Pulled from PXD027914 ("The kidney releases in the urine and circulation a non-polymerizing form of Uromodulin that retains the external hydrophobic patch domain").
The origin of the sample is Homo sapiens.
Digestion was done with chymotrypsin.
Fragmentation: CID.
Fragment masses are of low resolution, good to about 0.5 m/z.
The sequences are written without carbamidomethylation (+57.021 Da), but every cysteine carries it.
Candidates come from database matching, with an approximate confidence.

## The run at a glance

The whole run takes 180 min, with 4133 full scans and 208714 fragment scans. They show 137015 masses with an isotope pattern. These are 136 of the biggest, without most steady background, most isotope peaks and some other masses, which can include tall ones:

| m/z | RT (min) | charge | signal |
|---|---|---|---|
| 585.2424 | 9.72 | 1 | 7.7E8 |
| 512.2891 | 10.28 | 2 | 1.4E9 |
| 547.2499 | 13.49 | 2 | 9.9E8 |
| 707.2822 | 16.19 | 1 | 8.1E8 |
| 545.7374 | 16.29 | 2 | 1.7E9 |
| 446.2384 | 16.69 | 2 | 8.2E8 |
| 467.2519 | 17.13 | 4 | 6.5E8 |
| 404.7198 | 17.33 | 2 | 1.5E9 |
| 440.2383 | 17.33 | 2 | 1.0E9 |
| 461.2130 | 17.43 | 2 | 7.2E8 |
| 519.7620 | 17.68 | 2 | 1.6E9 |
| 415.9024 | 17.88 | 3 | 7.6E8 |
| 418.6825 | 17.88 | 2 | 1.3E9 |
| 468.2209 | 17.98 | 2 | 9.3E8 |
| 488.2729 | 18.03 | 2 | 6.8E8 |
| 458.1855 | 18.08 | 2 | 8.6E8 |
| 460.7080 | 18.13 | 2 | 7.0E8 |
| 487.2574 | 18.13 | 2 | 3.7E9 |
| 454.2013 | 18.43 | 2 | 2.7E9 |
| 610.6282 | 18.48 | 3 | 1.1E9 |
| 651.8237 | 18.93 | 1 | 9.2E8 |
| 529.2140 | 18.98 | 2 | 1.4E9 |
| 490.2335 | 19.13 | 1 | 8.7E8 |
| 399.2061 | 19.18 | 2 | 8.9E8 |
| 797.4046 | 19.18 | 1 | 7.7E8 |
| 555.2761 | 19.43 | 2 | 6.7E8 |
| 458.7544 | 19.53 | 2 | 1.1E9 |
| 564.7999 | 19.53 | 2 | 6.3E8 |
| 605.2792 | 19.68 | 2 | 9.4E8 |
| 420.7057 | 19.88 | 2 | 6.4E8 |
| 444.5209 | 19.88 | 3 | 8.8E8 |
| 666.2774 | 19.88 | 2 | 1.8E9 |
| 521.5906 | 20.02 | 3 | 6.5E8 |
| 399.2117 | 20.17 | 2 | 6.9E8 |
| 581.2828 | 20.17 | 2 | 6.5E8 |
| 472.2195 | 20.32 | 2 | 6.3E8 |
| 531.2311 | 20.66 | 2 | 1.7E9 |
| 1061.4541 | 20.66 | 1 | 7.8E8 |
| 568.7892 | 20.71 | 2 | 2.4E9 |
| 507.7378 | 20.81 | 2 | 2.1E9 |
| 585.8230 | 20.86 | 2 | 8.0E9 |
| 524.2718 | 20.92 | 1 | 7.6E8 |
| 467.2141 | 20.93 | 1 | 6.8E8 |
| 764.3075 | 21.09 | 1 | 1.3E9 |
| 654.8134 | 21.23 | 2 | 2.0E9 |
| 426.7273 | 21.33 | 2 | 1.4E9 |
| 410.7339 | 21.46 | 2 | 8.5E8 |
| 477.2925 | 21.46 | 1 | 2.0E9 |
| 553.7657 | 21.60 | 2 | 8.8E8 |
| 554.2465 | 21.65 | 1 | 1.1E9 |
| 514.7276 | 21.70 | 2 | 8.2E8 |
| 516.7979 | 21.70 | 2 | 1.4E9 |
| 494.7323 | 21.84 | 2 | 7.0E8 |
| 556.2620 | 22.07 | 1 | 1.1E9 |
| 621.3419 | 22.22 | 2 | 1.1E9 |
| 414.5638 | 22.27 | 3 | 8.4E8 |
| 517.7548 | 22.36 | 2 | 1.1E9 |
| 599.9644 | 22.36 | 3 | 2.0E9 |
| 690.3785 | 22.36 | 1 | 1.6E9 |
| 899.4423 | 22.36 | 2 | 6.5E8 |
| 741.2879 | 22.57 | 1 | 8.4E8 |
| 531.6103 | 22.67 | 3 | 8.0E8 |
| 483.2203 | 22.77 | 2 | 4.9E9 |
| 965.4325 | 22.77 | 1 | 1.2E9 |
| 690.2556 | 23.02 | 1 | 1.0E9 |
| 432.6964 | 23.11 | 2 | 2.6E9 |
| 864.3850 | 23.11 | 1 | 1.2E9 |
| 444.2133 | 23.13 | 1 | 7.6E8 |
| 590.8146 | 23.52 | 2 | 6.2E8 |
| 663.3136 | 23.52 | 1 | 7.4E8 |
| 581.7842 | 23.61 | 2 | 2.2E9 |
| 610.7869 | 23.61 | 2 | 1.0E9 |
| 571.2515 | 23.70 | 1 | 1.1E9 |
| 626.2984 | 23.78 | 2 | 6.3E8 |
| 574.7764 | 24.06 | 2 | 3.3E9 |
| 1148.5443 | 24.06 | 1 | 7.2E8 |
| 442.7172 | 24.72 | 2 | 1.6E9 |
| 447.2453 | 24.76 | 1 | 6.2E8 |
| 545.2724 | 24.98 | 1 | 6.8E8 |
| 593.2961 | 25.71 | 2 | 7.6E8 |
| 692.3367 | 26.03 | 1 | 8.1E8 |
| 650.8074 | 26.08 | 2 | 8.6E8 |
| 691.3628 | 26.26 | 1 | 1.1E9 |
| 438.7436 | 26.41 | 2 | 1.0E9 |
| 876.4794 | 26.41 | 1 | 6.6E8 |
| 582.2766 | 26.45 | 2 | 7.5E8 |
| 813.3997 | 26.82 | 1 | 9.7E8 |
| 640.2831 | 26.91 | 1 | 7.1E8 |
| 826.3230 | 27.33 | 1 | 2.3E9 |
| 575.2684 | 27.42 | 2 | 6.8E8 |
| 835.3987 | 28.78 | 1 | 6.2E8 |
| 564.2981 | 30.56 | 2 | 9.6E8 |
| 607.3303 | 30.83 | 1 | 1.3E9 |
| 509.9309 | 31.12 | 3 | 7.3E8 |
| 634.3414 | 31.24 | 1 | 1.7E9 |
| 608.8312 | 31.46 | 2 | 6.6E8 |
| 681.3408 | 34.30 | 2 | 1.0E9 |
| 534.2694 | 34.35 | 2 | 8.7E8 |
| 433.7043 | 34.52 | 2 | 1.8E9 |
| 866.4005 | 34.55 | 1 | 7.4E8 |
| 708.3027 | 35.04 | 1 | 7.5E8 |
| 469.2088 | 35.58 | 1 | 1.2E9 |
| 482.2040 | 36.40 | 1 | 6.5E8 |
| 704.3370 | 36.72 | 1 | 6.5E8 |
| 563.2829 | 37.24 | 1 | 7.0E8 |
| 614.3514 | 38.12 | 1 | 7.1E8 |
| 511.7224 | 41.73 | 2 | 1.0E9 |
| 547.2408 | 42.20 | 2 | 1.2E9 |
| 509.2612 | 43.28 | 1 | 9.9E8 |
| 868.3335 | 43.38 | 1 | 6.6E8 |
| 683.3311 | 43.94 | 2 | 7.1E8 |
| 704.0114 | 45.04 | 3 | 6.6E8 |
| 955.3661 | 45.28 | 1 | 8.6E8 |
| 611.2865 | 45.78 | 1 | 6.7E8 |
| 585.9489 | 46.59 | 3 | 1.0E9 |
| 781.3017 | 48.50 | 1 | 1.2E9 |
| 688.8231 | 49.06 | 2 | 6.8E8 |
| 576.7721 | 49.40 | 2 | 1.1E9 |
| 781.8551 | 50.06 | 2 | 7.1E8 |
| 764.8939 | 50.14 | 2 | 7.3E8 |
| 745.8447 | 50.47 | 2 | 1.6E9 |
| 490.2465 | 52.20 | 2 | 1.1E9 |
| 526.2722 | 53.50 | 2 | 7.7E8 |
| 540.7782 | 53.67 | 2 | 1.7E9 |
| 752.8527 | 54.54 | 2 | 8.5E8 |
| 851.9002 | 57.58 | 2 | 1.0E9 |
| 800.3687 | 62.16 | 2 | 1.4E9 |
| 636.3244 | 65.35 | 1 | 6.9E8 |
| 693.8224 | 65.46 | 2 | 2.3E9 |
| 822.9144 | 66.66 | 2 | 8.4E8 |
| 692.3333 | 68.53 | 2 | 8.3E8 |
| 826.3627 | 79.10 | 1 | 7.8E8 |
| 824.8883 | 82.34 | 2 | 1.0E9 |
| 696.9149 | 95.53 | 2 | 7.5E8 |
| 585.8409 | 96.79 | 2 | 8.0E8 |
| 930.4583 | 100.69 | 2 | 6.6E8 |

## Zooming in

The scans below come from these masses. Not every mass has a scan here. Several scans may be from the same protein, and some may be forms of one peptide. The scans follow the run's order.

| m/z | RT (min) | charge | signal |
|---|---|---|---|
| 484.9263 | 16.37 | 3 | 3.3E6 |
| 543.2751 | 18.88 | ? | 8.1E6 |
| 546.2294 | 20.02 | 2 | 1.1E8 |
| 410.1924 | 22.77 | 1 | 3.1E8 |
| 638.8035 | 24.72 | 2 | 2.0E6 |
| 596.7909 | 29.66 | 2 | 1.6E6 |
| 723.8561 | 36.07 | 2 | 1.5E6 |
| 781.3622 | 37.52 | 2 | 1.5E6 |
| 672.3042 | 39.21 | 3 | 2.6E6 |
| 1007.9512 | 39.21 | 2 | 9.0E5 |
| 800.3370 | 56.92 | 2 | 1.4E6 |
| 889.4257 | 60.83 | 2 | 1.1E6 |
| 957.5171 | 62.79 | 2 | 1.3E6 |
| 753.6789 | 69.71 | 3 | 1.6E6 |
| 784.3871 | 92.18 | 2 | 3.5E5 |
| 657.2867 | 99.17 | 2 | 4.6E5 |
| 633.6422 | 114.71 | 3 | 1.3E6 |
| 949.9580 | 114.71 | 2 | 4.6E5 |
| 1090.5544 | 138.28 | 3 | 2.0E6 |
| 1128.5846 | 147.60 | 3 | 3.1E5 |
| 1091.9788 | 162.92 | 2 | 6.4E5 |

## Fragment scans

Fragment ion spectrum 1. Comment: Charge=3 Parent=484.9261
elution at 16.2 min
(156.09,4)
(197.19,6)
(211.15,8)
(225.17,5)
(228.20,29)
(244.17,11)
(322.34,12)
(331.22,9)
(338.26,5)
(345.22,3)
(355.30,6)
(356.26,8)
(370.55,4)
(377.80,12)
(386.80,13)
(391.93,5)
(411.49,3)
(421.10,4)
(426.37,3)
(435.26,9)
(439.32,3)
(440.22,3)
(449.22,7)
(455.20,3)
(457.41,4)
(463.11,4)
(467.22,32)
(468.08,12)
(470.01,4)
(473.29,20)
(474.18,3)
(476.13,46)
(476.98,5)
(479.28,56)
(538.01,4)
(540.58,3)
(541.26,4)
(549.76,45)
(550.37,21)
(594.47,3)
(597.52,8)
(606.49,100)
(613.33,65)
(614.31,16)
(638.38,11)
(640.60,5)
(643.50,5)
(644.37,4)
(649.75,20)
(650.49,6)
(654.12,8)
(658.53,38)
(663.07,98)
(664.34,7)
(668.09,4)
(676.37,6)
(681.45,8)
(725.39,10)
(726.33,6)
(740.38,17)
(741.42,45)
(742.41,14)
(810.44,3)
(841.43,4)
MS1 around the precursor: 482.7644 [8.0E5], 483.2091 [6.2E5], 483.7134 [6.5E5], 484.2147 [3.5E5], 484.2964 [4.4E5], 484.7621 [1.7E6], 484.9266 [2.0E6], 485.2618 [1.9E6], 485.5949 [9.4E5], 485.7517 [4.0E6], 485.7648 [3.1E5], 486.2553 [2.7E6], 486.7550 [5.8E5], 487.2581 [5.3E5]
Annotated peaks: 156.09 = y(1) | 322.34 = y(5)²⁺ | 386.80 = y(6)²⁺ | 606.49 = y(10)²⁺ | 663.07 = y(11)²⁺ | 681.45 = b(6) | 810.44 = b(7) | 649.75 = b(11)²⁺ | 377.80 = y(6)-H2O²⁺ | 597.52 = y(10)-H2O²⁺ | 225.17 = b(2)-NH3 | 435.26 = b(4)-NH3 or y(7)-H2O²⁺ | 549.76 = y(9)²⁺ or b(9)²⁺ | 479.28 = precursor-H2O³⁺
Possible identities:
1. KILPNDECKKAH | firm

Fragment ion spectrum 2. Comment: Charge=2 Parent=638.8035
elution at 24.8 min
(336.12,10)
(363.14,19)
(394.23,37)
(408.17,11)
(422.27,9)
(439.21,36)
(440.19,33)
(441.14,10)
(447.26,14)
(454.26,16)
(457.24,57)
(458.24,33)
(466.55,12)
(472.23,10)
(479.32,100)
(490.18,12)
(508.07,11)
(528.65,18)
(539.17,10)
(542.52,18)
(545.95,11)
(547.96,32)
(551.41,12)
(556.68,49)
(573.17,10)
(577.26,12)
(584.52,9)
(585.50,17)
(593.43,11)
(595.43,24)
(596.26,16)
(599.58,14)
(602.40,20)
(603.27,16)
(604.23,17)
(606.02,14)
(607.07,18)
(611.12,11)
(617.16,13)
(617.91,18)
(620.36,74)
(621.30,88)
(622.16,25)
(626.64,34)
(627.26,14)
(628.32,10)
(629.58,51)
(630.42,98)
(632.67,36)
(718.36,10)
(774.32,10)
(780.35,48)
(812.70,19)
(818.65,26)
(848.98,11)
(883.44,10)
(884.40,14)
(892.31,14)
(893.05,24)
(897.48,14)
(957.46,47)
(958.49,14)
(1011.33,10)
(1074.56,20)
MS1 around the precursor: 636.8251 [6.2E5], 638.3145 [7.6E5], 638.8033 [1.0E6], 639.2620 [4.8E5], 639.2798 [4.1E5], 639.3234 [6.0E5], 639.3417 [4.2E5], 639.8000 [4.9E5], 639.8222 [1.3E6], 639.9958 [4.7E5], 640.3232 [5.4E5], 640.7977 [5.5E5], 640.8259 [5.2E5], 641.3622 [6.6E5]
Annotated peaks: 542.52 = y(5) | 957.46 = y(9) | 479.32 = y(9)²⁺ | 577.26 = b(5) | 1074.56 = b(10) | 629.58 = precursor-H2O²⁺ | 958.49 = y(9)+i
Possible identities:
1. GYVPCGTPNKPS | fair

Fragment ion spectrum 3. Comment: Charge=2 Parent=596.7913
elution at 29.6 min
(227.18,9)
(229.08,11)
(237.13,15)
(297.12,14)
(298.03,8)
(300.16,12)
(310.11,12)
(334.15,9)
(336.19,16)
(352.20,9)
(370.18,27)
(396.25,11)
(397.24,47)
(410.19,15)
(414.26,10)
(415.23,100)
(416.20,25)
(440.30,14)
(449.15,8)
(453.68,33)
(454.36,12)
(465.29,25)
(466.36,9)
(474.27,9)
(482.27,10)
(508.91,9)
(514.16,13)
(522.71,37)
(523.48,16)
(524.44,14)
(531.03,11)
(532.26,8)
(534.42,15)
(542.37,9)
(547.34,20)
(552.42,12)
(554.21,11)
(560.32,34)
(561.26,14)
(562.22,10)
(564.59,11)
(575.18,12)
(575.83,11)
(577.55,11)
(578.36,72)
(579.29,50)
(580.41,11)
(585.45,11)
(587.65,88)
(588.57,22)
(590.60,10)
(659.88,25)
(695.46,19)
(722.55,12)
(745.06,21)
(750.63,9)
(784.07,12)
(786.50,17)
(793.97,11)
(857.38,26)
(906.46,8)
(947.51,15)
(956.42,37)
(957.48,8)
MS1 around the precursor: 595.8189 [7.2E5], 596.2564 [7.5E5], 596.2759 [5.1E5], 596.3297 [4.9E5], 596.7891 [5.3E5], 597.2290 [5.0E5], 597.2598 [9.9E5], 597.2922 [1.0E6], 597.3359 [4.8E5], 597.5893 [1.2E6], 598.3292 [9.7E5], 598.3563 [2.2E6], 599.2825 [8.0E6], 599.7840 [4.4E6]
Annotated peaks: 310.11 = y(3) | 554.21 = y(5) | 857.38 = y(8) | 956.42 = y(9) | 547.34 = y(10)²⁺ | 237.13 = b(2) | 336.19 = b(3) | 587.65 = precursor-H2O²⁺ | 957.48 = y(9)+i
Possible identities:
1. VHVSESFPHPG | firm

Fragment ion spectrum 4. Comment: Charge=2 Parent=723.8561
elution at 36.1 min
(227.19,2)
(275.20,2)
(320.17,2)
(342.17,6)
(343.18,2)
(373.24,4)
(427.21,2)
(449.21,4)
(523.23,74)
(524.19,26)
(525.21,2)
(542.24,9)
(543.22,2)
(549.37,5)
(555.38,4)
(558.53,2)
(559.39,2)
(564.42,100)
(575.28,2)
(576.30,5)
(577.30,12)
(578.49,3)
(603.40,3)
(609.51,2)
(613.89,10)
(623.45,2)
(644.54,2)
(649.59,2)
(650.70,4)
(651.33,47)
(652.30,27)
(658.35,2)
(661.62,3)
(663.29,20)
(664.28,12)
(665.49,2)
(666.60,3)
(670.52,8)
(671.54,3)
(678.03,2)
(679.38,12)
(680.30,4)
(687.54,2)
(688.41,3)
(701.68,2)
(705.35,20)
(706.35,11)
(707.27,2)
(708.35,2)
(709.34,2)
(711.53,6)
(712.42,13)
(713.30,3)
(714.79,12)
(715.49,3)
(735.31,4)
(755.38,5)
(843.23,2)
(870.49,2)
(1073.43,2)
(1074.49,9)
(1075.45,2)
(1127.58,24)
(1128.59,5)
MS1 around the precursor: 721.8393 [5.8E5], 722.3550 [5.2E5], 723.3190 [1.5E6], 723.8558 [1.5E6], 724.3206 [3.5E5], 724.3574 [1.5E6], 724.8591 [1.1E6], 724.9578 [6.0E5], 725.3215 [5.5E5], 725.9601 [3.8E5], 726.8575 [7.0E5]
Annotated peaks: 373.24 = y(4) | 712.42 = y(7) | 870.49 = y(9) | 1127.58 = y(11) | 564.42 = y(11)²⁺ | 613.89 = y(12)²⁺ | 320.17 = b(3) | 577.30 = b(5) | 735.31 = b(7) | 1074.49 = b(10) | 679.38 = b(13)²⁺ | 670.52 = b(13)-H2O²⁺ | 549.37 = a(5) | 714.79 = precursor-H2O²⁺ | 578.49 = b(5)+i | 713.30 = y(7)+i | 1075.45 = b(10)+i | 1128.59 = y(11)+i
Possible identities:
1. GYVPCGTPNKPSVA | good

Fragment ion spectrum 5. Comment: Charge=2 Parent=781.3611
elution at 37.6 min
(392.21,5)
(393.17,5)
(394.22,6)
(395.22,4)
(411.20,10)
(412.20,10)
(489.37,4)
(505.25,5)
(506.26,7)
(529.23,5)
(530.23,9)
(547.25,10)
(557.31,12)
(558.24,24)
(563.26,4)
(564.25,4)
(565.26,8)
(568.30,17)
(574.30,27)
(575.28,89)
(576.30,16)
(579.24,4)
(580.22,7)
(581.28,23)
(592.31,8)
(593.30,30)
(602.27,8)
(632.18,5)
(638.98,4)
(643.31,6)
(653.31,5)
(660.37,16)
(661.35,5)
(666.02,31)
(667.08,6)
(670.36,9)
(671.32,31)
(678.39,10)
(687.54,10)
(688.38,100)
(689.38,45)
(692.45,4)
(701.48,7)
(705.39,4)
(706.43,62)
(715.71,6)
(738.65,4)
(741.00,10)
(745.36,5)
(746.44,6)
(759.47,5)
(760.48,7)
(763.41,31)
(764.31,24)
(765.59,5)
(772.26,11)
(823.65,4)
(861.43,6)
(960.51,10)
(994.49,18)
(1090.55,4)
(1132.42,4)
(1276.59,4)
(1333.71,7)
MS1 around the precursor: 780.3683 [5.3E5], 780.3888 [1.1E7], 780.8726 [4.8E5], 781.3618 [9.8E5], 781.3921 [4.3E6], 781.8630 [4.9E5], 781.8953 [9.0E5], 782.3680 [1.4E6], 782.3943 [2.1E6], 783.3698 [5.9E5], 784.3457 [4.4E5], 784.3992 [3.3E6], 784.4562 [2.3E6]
Annotated peaks: 602.27 = y(7) | 660.37 = y(14)²⁺ | 960.51 = b(9) | 1132.42 = b(11) | 1276.59 = b(13) | 1333.71 = b(14) | 412.20 = y(5)-H2O | 772.26 = precursor-H2O²⁺
Possible identities:
1. LEGGKDTCVGDSGGPL | firm

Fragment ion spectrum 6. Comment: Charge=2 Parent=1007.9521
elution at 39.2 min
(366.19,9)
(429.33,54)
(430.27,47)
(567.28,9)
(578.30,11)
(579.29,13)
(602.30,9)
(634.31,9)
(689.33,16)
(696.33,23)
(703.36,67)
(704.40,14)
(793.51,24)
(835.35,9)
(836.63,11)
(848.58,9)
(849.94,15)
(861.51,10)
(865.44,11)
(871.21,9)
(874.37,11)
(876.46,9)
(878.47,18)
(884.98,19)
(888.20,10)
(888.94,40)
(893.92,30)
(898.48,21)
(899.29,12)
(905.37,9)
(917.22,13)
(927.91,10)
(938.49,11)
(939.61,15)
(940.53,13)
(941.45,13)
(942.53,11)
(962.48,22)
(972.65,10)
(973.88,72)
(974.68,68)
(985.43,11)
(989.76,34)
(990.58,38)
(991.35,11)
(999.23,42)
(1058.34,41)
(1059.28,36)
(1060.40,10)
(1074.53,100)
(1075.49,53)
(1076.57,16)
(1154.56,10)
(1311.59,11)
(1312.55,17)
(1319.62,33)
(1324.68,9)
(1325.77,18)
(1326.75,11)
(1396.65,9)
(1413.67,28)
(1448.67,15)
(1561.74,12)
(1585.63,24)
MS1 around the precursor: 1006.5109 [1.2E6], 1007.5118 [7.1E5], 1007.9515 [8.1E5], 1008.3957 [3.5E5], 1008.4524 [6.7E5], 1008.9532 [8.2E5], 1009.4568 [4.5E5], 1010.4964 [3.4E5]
Compared with scan 5, the neutral mass is about 453.18 Da heavier. Shared peaks include that scan's y(7). Moved by the same mass: scan 5's b(9) to 1413.67 (b(13) here), b(11) to 1585.63 (b(15) here).
Annotated peaks: 430.27 = y(5) | 602.30 = y(7) | 861.51 = y(9) | 962.48 = y(10) | 1319.62 = y(14) | 1448.67 = y(15) | 1561.74 = y(16) | 849.94 = y(17)²⁺ | 878.47 = y(18)²⁺ | 927.91 = y(19)²⁺ | 567.28 = b(5) | 696.33 = b(6) | 938.49 = b(9) | 1154.56 = b(11) | 1413.67 = b(13) | 1585.63 = b(15) | 865.44 = b(17)²⁺ | 893.92 = b(18)²⁺ | 1396.65 = b(13)-NH3 | 999.23 = precursor-H2O²⁺
Possible identities:
1. CVGHLEGGKDTCVGDSGGPL | firm

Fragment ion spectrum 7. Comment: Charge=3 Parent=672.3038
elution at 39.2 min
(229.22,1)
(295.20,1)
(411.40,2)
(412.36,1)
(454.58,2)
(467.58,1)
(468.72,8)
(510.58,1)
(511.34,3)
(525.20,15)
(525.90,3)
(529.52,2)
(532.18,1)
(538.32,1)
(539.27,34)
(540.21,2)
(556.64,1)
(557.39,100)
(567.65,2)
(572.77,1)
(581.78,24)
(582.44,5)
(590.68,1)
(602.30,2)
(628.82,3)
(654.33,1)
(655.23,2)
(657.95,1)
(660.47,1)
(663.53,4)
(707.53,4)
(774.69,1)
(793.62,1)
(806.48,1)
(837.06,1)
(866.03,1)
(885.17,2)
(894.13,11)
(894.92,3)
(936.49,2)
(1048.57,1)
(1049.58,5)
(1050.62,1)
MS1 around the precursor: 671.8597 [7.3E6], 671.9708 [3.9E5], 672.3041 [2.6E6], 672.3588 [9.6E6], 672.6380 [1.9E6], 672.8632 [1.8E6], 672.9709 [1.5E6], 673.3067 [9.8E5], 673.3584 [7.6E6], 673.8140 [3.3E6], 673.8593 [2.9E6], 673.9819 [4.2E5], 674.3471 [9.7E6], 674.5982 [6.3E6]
Annotated peaks: 454.58 = b(4) | 707.53 = b(13)²⁺ | 529.52 = b(15)³⁺ | 894.13 = b(18)²⁺
Possible identities:
1. CVGHLEGGKDTCVGDSGGPL | good

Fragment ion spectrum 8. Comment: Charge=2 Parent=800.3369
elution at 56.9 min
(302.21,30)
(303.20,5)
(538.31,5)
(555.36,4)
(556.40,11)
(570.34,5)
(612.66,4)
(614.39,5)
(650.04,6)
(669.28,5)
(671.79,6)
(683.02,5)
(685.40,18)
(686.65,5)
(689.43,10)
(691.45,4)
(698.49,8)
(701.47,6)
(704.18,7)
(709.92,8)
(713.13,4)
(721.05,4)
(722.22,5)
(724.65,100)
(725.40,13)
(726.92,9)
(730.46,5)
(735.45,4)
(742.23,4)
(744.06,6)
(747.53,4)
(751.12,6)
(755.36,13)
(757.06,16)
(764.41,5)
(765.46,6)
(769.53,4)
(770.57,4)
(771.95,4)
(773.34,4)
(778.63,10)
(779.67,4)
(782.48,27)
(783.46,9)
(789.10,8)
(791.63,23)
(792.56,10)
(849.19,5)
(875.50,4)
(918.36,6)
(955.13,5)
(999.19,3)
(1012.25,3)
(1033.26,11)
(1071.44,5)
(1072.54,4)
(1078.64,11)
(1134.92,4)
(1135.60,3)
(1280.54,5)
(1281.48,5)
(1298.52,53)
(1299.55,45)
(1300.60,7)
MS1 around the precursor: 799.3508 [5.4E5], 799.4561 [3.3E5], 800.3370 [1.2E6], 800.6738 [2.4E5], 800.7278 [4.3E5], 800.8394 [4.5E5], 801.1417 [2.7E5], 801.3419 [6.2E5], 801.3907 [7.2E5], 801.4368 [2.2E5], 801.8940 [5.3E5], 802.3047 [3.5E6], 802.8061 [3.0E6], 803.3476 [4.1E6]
Annotated peaks: 302.21 = y(2) | 782.48 = y(6) | 1071.44 = y(8) | 689.43 = b(6) | 1298.52 = b(11) | 764.41 = y(6)-H2O | 765.46 = y(6)-NH3 | 1280.54 = b(11)-H2O | 1281.48 = b(11)-NH3 | 791.63 = precursor-H2O²⁺ | 783.46 = y(6)+i | 1072.54 = y(8)+i | 1299.55 = b(11)+i
Possible identities:
1. VGGWECEQHSQPW | firm

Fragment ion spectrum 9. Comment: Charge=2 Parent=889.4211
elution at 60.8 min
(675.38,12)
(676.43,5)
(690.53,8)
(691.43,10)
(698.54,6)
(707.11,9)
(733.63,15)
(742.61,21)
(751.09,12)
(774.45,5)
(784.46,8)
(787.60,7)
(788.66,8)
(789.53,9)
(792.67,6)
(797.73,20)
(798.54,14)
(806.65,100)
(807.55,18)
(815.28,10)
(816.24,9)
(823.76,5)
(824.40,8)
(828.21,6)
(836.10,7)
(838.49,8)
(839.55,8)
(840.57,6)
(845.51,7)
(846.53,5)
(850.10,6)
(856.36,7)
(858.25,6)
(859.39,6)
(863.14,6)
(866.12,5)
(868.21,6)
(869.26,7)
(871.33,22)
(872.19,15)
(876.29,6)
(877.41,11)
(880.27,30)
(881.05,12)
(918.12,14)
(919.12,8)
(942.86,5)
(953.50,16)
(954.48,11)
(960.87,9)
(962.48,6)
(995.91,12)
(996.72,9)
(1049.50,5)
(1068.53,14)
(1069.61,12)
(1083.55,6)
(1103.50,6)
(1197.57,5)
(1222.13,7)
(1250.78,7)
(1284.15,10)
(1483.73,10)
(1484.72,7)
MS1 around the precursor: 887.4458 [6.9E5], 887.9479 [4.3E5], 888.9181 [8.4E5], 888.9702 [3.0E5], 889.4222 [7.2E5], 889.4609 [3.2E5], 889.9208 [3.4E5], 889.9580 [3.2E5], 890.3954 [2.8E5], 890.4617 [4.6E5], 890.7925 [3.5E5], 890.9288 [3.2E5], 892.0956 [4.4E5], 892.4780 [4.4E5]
Annotated peaks: 824.40 = y(7) | 691.43 = b(6) | 838.49 = b(7) | 953.50 = b(8) | 1068.53 = b(9) | 1197.57 = b(10) | 1483.73 = b(13) | 742.61 = b(13)²⁺ | 806.65 = b(14)²⁺ | 880.27 = precursor-H2O²⁺ | 954.48 = b(8)+i | 1484.72 = b(13)+i
Possible identities:
1. LGRHNLFDDENTAQF picked at isotope +1 | firm

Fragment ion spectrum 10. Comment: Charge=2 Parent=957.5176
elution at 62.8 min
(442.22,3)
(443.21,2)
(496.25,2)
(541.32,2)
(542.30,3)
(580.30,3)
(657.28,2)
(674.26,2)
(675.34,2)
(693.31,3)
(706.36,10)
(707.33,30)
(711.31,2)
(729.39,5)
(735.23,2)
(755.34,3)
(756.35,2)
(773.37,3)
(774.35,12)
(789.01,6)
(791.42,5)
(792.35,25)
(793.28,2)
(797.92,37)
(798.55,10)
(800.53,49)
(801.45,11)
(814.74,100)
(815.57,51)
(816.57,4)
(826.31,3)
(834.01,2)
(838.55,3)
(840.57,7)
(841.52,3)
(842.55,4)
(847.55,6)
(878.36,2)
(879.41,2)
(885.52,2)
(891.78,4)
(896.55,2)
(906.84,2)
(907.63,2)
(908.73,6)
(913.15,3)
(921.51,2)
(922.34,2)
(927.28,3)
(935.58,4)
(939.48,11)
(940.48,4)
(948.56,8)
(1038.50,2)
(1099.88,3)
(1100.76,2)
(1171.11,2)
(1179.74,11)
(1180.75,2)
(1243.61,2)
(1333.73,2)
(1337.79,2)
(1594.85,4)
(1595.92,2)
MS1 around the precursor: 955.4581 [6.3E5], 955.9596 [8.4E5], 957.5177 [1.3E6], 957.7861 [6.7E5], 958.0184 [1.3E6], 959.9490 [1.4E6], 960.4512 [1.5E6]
Compared with scan 4, this peptide measures about 467.32 Da heavier. Shifted by that mass, divided by the ion's charge: that scan's y(4) to 840.57 (y(8) here), y(7) to 1179.74 (y(11) here), y(11) to 1594.85 (y(15) here), y(11)²⁺ to 797.92 (y(15)²⁺ here), y(12)²⁺ to 847.55 (y(16)²⁺ here).
Annotated peaks: 840.57 = y(8) | 1179.74 = y(11) | 1594.85 = y(15) | 797.92 = y(15)²⁺ | 847.55 = y(16)²⁺ | 707.33 = a(7) | 948.56 = precursor-H2O²⁺ | 841.52 = y(8)+i | 1180.75 = y(11)+i | 1595.92 = y(15)+i
Possible identities:
1. GYVPCGTPNKPSVAVRVL | firm

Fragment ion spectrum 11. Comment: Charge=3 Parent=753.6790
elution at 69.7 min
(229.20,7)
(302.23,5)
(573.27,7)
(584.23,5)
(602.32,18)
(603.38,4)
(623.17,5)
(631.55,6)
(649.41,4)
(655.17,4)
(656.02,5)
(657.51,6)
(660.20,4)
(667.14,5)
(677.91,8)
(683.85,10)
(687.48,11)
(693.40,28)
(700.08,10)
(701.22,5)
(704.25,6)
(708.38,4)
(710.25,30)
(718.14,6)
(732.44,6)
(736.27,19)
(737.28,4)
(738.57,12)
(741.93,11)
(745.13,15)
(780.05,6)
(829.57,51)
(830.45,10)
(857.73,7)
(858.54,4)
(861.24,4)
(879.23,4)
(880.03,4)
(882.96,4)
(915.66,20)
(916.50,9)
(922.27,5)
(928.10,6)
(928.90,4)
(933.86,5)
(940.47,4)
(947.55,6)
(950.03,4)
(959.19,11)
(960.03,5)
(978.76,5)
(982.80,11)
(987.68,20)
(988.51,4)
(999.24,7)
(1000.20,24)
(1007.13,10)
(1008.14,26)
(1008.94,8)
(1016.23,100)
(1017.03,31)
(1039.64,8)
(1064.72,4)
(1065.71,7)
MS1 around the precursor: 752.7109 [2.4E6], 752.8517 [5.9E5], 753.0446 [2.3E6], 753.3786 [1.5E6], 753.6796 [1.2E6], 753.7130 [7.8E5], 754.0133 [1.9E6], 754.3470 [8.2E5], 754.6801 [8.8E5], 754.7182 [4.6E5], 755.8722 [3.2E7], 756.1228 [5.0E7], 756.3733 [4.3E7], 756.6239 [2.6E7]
Relative to scan 6, the neutral mass is about 244.13 Da heavier. The peaks in common include that scan's y(7), y(9) and y(19)²⁺. Moved by the same mass, divided by the ion's charge: scan 6's b(6) to 940.47 (b(8) here), b(17)²⁺ to 987.68 (b(19)²⁺ here), b(18)²⁺ to 1016.23 (b(20)²⁺ here).
Annotated peaks: 229.20 = y(2) | 602.32 = y(7) | 861.24 = y(9) | 660.20 = y(14)²⁺ | 928.10 = y(19)²⁺ | 1008.14 = y(20)²⁺ | 940.47 = b(8) | 649.41 = b(12)²⁺ | 700.08 = b(13)²⁺ | 780.05 = b(14)²⁺ | 829.57 = b(15)²⁺ | 915.66 = b(17)²⁺ | 959.19 = b(18)²⁺ | 987.68 = b(19)²⁺ | 1016.23 = b(20)²⁺ | 677.91 = b(20)³⁺ | 584.23 = y(7)-H2O | 1007.13 = b(20)-H2O²⁺ | 710.25 = y(21)³⁺ or b(21)³⁺
Possible identities:
1. MLCVGHLEGGKDTCVGDSGGPL | firm

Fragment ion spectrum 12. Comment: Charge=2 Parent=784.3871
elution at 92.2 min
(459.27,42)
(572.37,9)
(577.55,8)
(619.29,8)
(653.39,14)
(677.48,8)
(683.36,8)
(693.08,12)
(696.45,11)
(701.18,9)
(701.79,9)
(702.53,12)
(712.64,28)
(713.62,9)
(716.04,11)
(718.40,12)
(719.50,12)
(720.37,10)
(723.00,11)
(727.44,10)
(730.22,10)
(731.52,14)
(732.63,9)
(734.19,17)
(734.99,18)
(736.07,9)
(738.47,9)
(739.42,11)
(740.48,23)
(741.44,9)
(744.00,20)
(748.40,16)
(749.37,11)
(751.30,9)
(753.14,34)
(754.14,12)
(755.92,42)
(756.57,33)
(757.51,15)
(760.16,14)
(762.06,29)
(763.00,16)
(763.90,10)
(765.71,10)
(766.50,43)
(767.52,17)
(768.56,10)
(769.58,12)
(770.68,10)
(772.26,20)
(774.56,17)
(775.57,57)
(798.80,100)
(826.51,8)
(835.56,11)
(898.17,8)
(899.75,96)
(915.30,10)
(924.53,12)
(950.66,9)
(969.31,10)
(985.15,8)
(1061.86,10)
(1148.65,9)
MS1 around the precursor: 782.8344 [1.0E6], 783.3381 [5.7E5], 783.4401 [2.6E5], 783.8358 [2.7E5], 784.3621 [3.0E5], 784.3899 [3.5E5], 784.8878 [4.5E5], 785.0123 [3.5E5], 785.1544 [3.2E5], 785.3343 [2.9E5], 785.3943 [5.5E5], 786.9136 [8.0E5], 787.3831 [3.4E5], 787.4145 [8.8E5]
Annotated peaks: 1148.65 = b(9) | 775.57 = precursor-H2O²⁺
Possible identities:
1. YVKWIEDTIAENS | tentative

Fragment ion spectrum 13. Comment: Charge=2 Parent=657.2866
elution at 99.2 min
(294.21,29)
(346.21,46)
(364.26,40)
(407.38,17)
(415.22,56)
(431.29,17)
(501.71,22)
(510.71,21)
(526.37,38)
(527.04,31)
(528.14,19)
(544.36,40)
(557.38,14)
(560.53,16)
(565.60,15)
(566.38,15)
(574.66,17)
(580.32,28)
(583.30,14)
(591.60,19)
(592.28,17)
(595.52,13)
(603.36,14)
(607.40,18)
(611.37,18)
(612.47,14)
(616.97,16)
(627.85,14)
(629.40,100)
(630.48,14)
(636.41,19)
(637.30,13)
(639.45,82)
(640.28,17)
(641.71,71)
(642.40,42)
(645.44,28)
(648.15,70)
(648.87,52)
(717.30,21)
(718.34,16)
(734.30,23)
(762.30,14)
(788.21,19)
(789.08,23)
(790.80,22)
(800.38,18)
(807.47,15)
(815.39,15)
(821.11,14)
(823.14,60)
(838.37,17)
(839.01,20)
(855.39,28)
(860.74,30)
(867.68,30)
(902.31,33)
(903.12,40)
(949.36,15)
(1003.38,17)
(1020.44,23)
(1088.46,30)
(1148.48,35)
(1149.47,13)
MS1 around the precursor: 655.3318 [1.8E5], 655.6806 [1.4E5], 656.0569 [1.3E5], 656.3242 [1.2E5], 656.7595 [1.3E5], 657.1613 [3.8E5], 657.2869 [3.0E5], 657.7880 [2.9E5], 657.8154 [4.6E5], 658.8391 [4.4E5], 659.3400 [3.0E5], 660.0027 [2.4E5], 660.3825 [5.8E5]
Annotated peaks: 294.21 = y(2) | 580.32 = y(5) | 734.30 = b(6) | 949.36 = b(8) | 1020.44 = b(9) | 1148.48 = b(10) | 717.30 = b(6)-NH3 | 1003.38 = b(9)-NH3 | 648.15 = precursor-H2O²⁺ | 1149.47 = b(10)+i
Possible identities:
1. NLFDDENTAQF | fair

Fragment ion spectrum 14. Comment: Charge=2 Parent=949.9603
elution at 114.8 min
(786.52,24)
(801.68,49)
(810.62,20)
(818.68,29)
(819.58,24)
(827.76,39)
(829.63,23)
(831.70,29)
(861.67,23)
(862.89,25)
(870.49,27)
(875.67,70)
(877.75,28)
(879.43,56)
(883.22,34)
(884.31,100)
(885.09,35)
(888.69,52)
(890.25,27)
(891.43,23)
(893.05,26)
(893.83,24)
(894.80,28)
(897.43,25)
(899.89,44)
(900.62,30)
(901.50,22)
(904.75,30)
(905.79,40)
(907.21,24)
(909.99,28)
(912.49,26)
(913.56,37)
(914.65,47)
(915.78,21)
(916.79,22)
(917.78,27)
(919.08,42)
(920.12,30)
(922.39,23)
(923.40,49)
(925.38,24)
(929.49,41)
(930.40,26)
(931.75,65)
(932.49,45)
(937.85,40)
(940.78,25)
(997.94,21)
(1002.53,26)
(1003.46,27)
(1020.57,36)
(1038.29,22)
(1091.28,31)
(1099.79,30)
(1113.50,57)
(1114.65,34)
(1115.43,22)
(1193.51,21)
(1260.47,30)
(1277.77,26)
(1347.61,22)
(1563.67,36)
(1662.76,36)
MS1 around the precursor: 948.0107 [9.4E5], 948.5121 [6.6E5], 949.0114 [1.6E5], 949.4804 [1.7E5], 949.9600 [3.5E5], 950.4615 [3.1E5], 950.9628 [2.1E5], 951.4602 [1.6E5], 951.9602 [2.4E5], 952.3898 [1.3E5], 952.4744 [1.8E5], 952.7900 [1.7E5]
Relative to scan 3, this peptide measures about 706.34 Da heavier. Shifted by that mass, divided by the ion's charge: that scan's y(5) to 1260.47 (y(11) here), y(8) to 1563.67 (y(14) here), y(9) to 1662.76 (y(15) here), y(10)²⁺ to 900.62 (y(16)²⁺ here).
Annotated peaks: 879.43 = y(8) | 1113.50 = y(10) | 1260.47 = y(11) | 1347.61 = y(12) | 1563.67 = y(14) | 1662.76 = y(15) | 900.62 = y(16)²⁺ | 1020.57 = b(9) | 1002.53 = b(9)-H2O | 940.78 = precursor-H2O²⁺ | 1114.65 = y(10)+i
Possible identities:
1. VHVSESFPHPGFN[+0.9840]MSLL | good

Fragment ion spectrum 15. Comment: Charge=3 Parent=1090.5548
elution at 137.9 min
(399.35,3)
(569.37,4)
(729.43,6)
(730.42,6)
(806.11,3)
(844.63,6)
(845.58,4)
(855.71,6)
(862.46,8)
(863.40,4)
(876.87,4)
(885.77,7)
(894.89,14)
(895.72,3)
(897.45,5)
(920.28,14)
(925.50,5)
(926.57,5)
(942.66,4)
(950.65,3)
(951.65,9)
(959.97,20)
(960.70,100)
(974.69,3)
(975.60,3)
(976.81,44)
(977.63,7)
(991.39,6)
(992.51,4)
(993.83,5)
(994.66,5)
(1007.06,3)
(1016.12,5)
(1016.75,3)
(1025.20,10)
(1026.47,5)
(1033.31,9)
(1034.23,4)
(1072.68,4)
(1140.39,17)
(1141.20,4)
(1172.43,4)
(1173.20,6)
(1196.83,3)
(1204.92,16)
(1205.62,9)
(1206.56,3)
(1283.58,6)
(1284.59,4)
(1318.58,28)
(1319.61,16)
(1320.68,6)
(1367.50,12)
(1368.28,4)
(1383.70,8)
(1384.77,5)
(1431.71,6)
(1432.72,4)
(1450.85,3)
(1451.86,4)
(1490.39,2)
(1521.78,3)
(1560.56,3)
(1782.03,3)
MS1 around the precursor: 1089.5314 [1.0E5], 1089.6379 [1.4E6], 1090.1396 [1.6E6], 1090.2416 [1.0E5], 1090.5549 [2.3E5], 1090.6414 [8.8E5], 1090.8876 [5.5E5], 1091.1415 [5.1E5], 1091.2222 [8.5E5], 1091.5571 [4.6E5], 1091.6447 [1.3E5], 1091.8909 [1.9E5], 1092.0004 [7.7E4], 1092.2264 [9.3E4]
Annotated peaks: 862.46 = y(8) | 991.39 = y(9) | 1318.58 = y(12) | 1431.71 = y(13) | 1383.70 = b(13) | 806.11 = b(15)²⁺ | 855.71 = b(16)²⁺ | 920.28 = b(17)²⁺ | 976.81 = b(18)²⁺ | 1025.20 = b(19)²⁺ | 1140.39 = b(21)²⁺ | 1204.92 = b(22)²⁺ | 1367.50 = b(25)²⁺ | 959.97 = b(27)³⁺ | 1016.12 = b(19)-H2O²⁺ | 569.37 = a(5) | 863.40 = y(8)+i | 992.51 = y(9)+i | 1319.61 = y(12)+i | 1384.77 = b(13)+i | 1432.72 = y(13)+i
Possible identities:
1. RLTEPADTITDAVKVVELPTEEPEVGSTCL | good

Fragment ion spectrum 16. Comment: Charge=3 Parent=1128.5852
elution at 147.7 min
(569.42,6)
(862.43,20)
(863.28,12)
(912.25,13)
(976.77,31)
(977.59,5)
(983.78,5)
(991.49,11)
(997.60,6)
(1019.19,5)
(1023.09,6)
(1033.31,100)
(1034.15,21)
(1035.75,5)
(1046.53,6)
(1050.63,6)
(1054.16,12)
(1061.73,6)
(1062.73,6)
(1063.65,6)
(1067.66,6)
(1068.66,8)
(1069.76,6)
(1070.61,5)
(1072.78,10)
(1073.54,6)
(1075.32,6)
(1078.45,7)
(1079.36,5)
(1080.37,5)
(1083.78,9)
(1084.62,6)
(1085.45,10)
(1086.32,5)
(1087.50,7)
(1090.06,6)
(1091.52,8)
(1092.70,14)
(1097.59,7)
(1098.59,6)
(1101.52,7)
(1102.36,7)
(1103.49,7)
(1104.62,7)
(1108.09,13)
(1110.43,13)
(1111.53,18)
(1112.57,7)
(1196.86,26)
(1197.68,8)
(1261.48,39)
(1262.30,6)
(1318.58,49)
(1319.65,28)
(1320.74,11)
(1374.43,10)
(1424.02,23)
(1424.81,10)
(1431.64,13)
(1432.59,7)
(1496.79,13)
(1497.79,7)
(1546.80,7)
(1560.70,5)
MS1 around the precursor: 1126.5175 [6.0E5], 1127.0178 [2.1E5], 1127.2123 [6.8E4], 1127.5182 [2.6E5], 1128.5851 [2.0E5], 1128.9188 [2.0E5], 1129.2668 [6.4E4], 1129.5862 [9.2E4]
Annotated peaks: 862.43 = y(8) | 991.49 = y(9) | 1318.58 = y(12) | 1431.64 = y(13) | 1560.70 = y(14) | 997.60 = b(9) | 1496.79 = b(14) | 912.25 = b(17)²⁺ | 976.77 = b(18)²⁺ | 1033.31 = b(19)²⁺ | 1196.86 = b(22)²⁺ | 1261.48 = b(23)²⁺ | 1374.43 = b(25)²⁺ | 1424.02 = b(26)²⁺ | 1092.70 = b(10)-H2O | 1072.78 = b(20)-H2O²⁺ | 863.28 = y(8)+i | 1319.65 = y(12)+i | 1432.59 = y(13)+i | 1497.79 = b(14)+i
Possible identities:
1. LRLTEPADTITDAVKVVELPTEEPEVGSTCL picked at isotope +1 | good

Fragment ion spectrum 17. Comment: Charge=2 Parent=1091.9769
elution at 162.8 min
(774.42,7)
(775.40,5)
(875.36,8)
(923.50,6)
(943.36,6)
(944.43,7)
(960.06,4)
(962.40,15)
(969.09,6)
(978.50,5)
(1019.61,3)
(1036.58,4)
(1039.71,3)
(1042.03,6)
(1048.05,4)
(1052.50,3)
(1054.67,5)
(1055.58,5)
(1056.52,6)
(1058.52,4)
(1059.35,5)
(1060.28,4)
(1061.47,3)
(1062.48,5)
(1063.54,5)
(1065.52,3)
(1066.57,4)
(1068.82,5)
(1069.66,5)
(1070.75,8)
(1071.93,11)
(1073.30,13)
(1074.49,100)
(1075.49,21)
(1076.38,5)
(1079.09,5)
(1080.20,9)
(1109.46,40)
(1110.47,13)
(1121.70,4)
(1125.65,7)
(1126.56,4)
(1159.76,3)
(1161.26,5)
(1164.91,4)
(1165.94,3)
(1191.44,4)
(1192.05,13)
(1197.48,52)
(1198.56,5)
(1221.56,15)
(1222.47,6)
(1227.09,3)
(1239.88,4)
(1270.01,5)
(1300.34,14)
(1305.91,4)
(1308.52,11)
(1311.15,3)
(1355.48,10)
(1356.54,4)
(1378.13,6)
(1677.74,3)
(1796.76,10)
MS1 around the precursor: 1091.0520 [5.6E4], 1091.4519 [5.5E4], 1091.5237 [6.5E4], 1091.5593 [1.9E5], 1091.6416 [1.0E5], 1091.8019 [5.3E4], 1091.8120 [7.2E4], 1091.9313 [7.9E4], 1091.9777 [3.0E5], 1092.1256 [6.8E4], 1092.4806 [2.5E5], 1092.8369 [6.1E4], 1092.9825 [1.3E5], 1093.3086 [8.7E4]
Annotated peaks: 1074.49 = y(9) | 1221.56 = y(10) | 1308.52 = y(11) | 1796.76 = y(15) | 875.36 = b(8) | 962.40 = b(9) | 1109.46 = b(10) | 1677.74 = b(15) | 1056.52 = y(9)-H2O | 944.43 = b(9)-H2O | 1075.49 = y(9)+i | 1110.47 = b(10)+i | 1222.47 = y(10)+i
Possible identities:
1. GSIEPEN[+0.9840]FSFPDDLQCVDL | good

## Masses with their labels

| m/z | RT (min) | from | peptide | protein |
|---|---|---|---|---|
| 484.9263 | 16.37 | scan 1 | KILPNDECKKAH | KLK1 |
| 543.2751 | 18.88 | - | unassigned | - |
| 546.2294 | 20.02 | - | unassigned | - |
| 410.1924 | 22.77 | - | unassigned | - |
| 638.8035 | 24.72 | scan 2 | GYVPCGTPNKPS (uncertain) | KLK1, if the peptide is right |
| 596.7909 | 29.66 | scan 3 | VHVSESFPHPG | KLK1 |
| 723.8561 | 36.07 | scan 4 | GYVPCGTPNKPSVA | KLK1 |
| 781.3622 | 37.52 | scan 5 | LEGGKDTCVGDSGGPL | KLK1 |
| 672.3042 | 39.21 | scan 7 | CVGHLEGGKDTCVGDSGGPL | KLK1 |
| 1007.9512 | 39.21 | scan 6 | CVGHLEGGKDTCVGDSGGPL | KLK1 |
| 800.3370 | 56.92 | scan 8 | VGGWECEQHSQPW | KLK1 |
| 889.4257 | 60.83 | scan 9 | LGRHNLFDDENTAQF picked at isotope +1 | KLK1 |
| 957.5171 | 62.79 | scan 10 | GYVPCGTPNKPSVAVRVL | KLK1 |
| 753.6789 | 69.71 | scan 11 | MLCVGHLEGGKDTCVGDSGGPL | KLK1 |
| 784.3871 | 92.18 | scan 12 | YVKWIEDTIAENS (only a guess) | KLK1, if the peptide is right |
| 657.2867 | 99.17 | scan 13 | NLFDDENTAQF (uncertain) | KLK1, if the peptide is right |
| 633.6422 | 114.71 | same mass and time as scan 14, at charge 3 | VHVSESFPHPGFN[+0.9840]MSLL | KLK1 |
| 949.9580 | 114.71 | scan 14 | VHVSESFPHPGFN[+0.9840]MSLL | KLK1 |
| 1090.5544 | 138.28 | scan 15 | RLTEPADTITDAVKVVELPTEEPEVGSTCL | KLK1 |
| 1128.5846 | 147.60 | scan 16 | LRLTEPADTITDAVKVVELPTEEPEVGSTCL picked at isotope +1 | KLK1 |
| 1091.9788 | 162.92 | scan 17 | GSIEPEN[+0.9840]FSFPDDLQCVDL | KLK1 |

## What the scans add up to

- Scans 1, 3, 4, 5, 6, 7, 8, 9, 10, 11, 14, 15, 16 and 17: 13 peptides of Kallikrein-1 (KLK1, P06870). These scans cover residues 26-38, 75-106, 124-154, 159-189, 197-218 and 231-248 of its 262 residues. Scans 2, 12 and 13 may belong here too.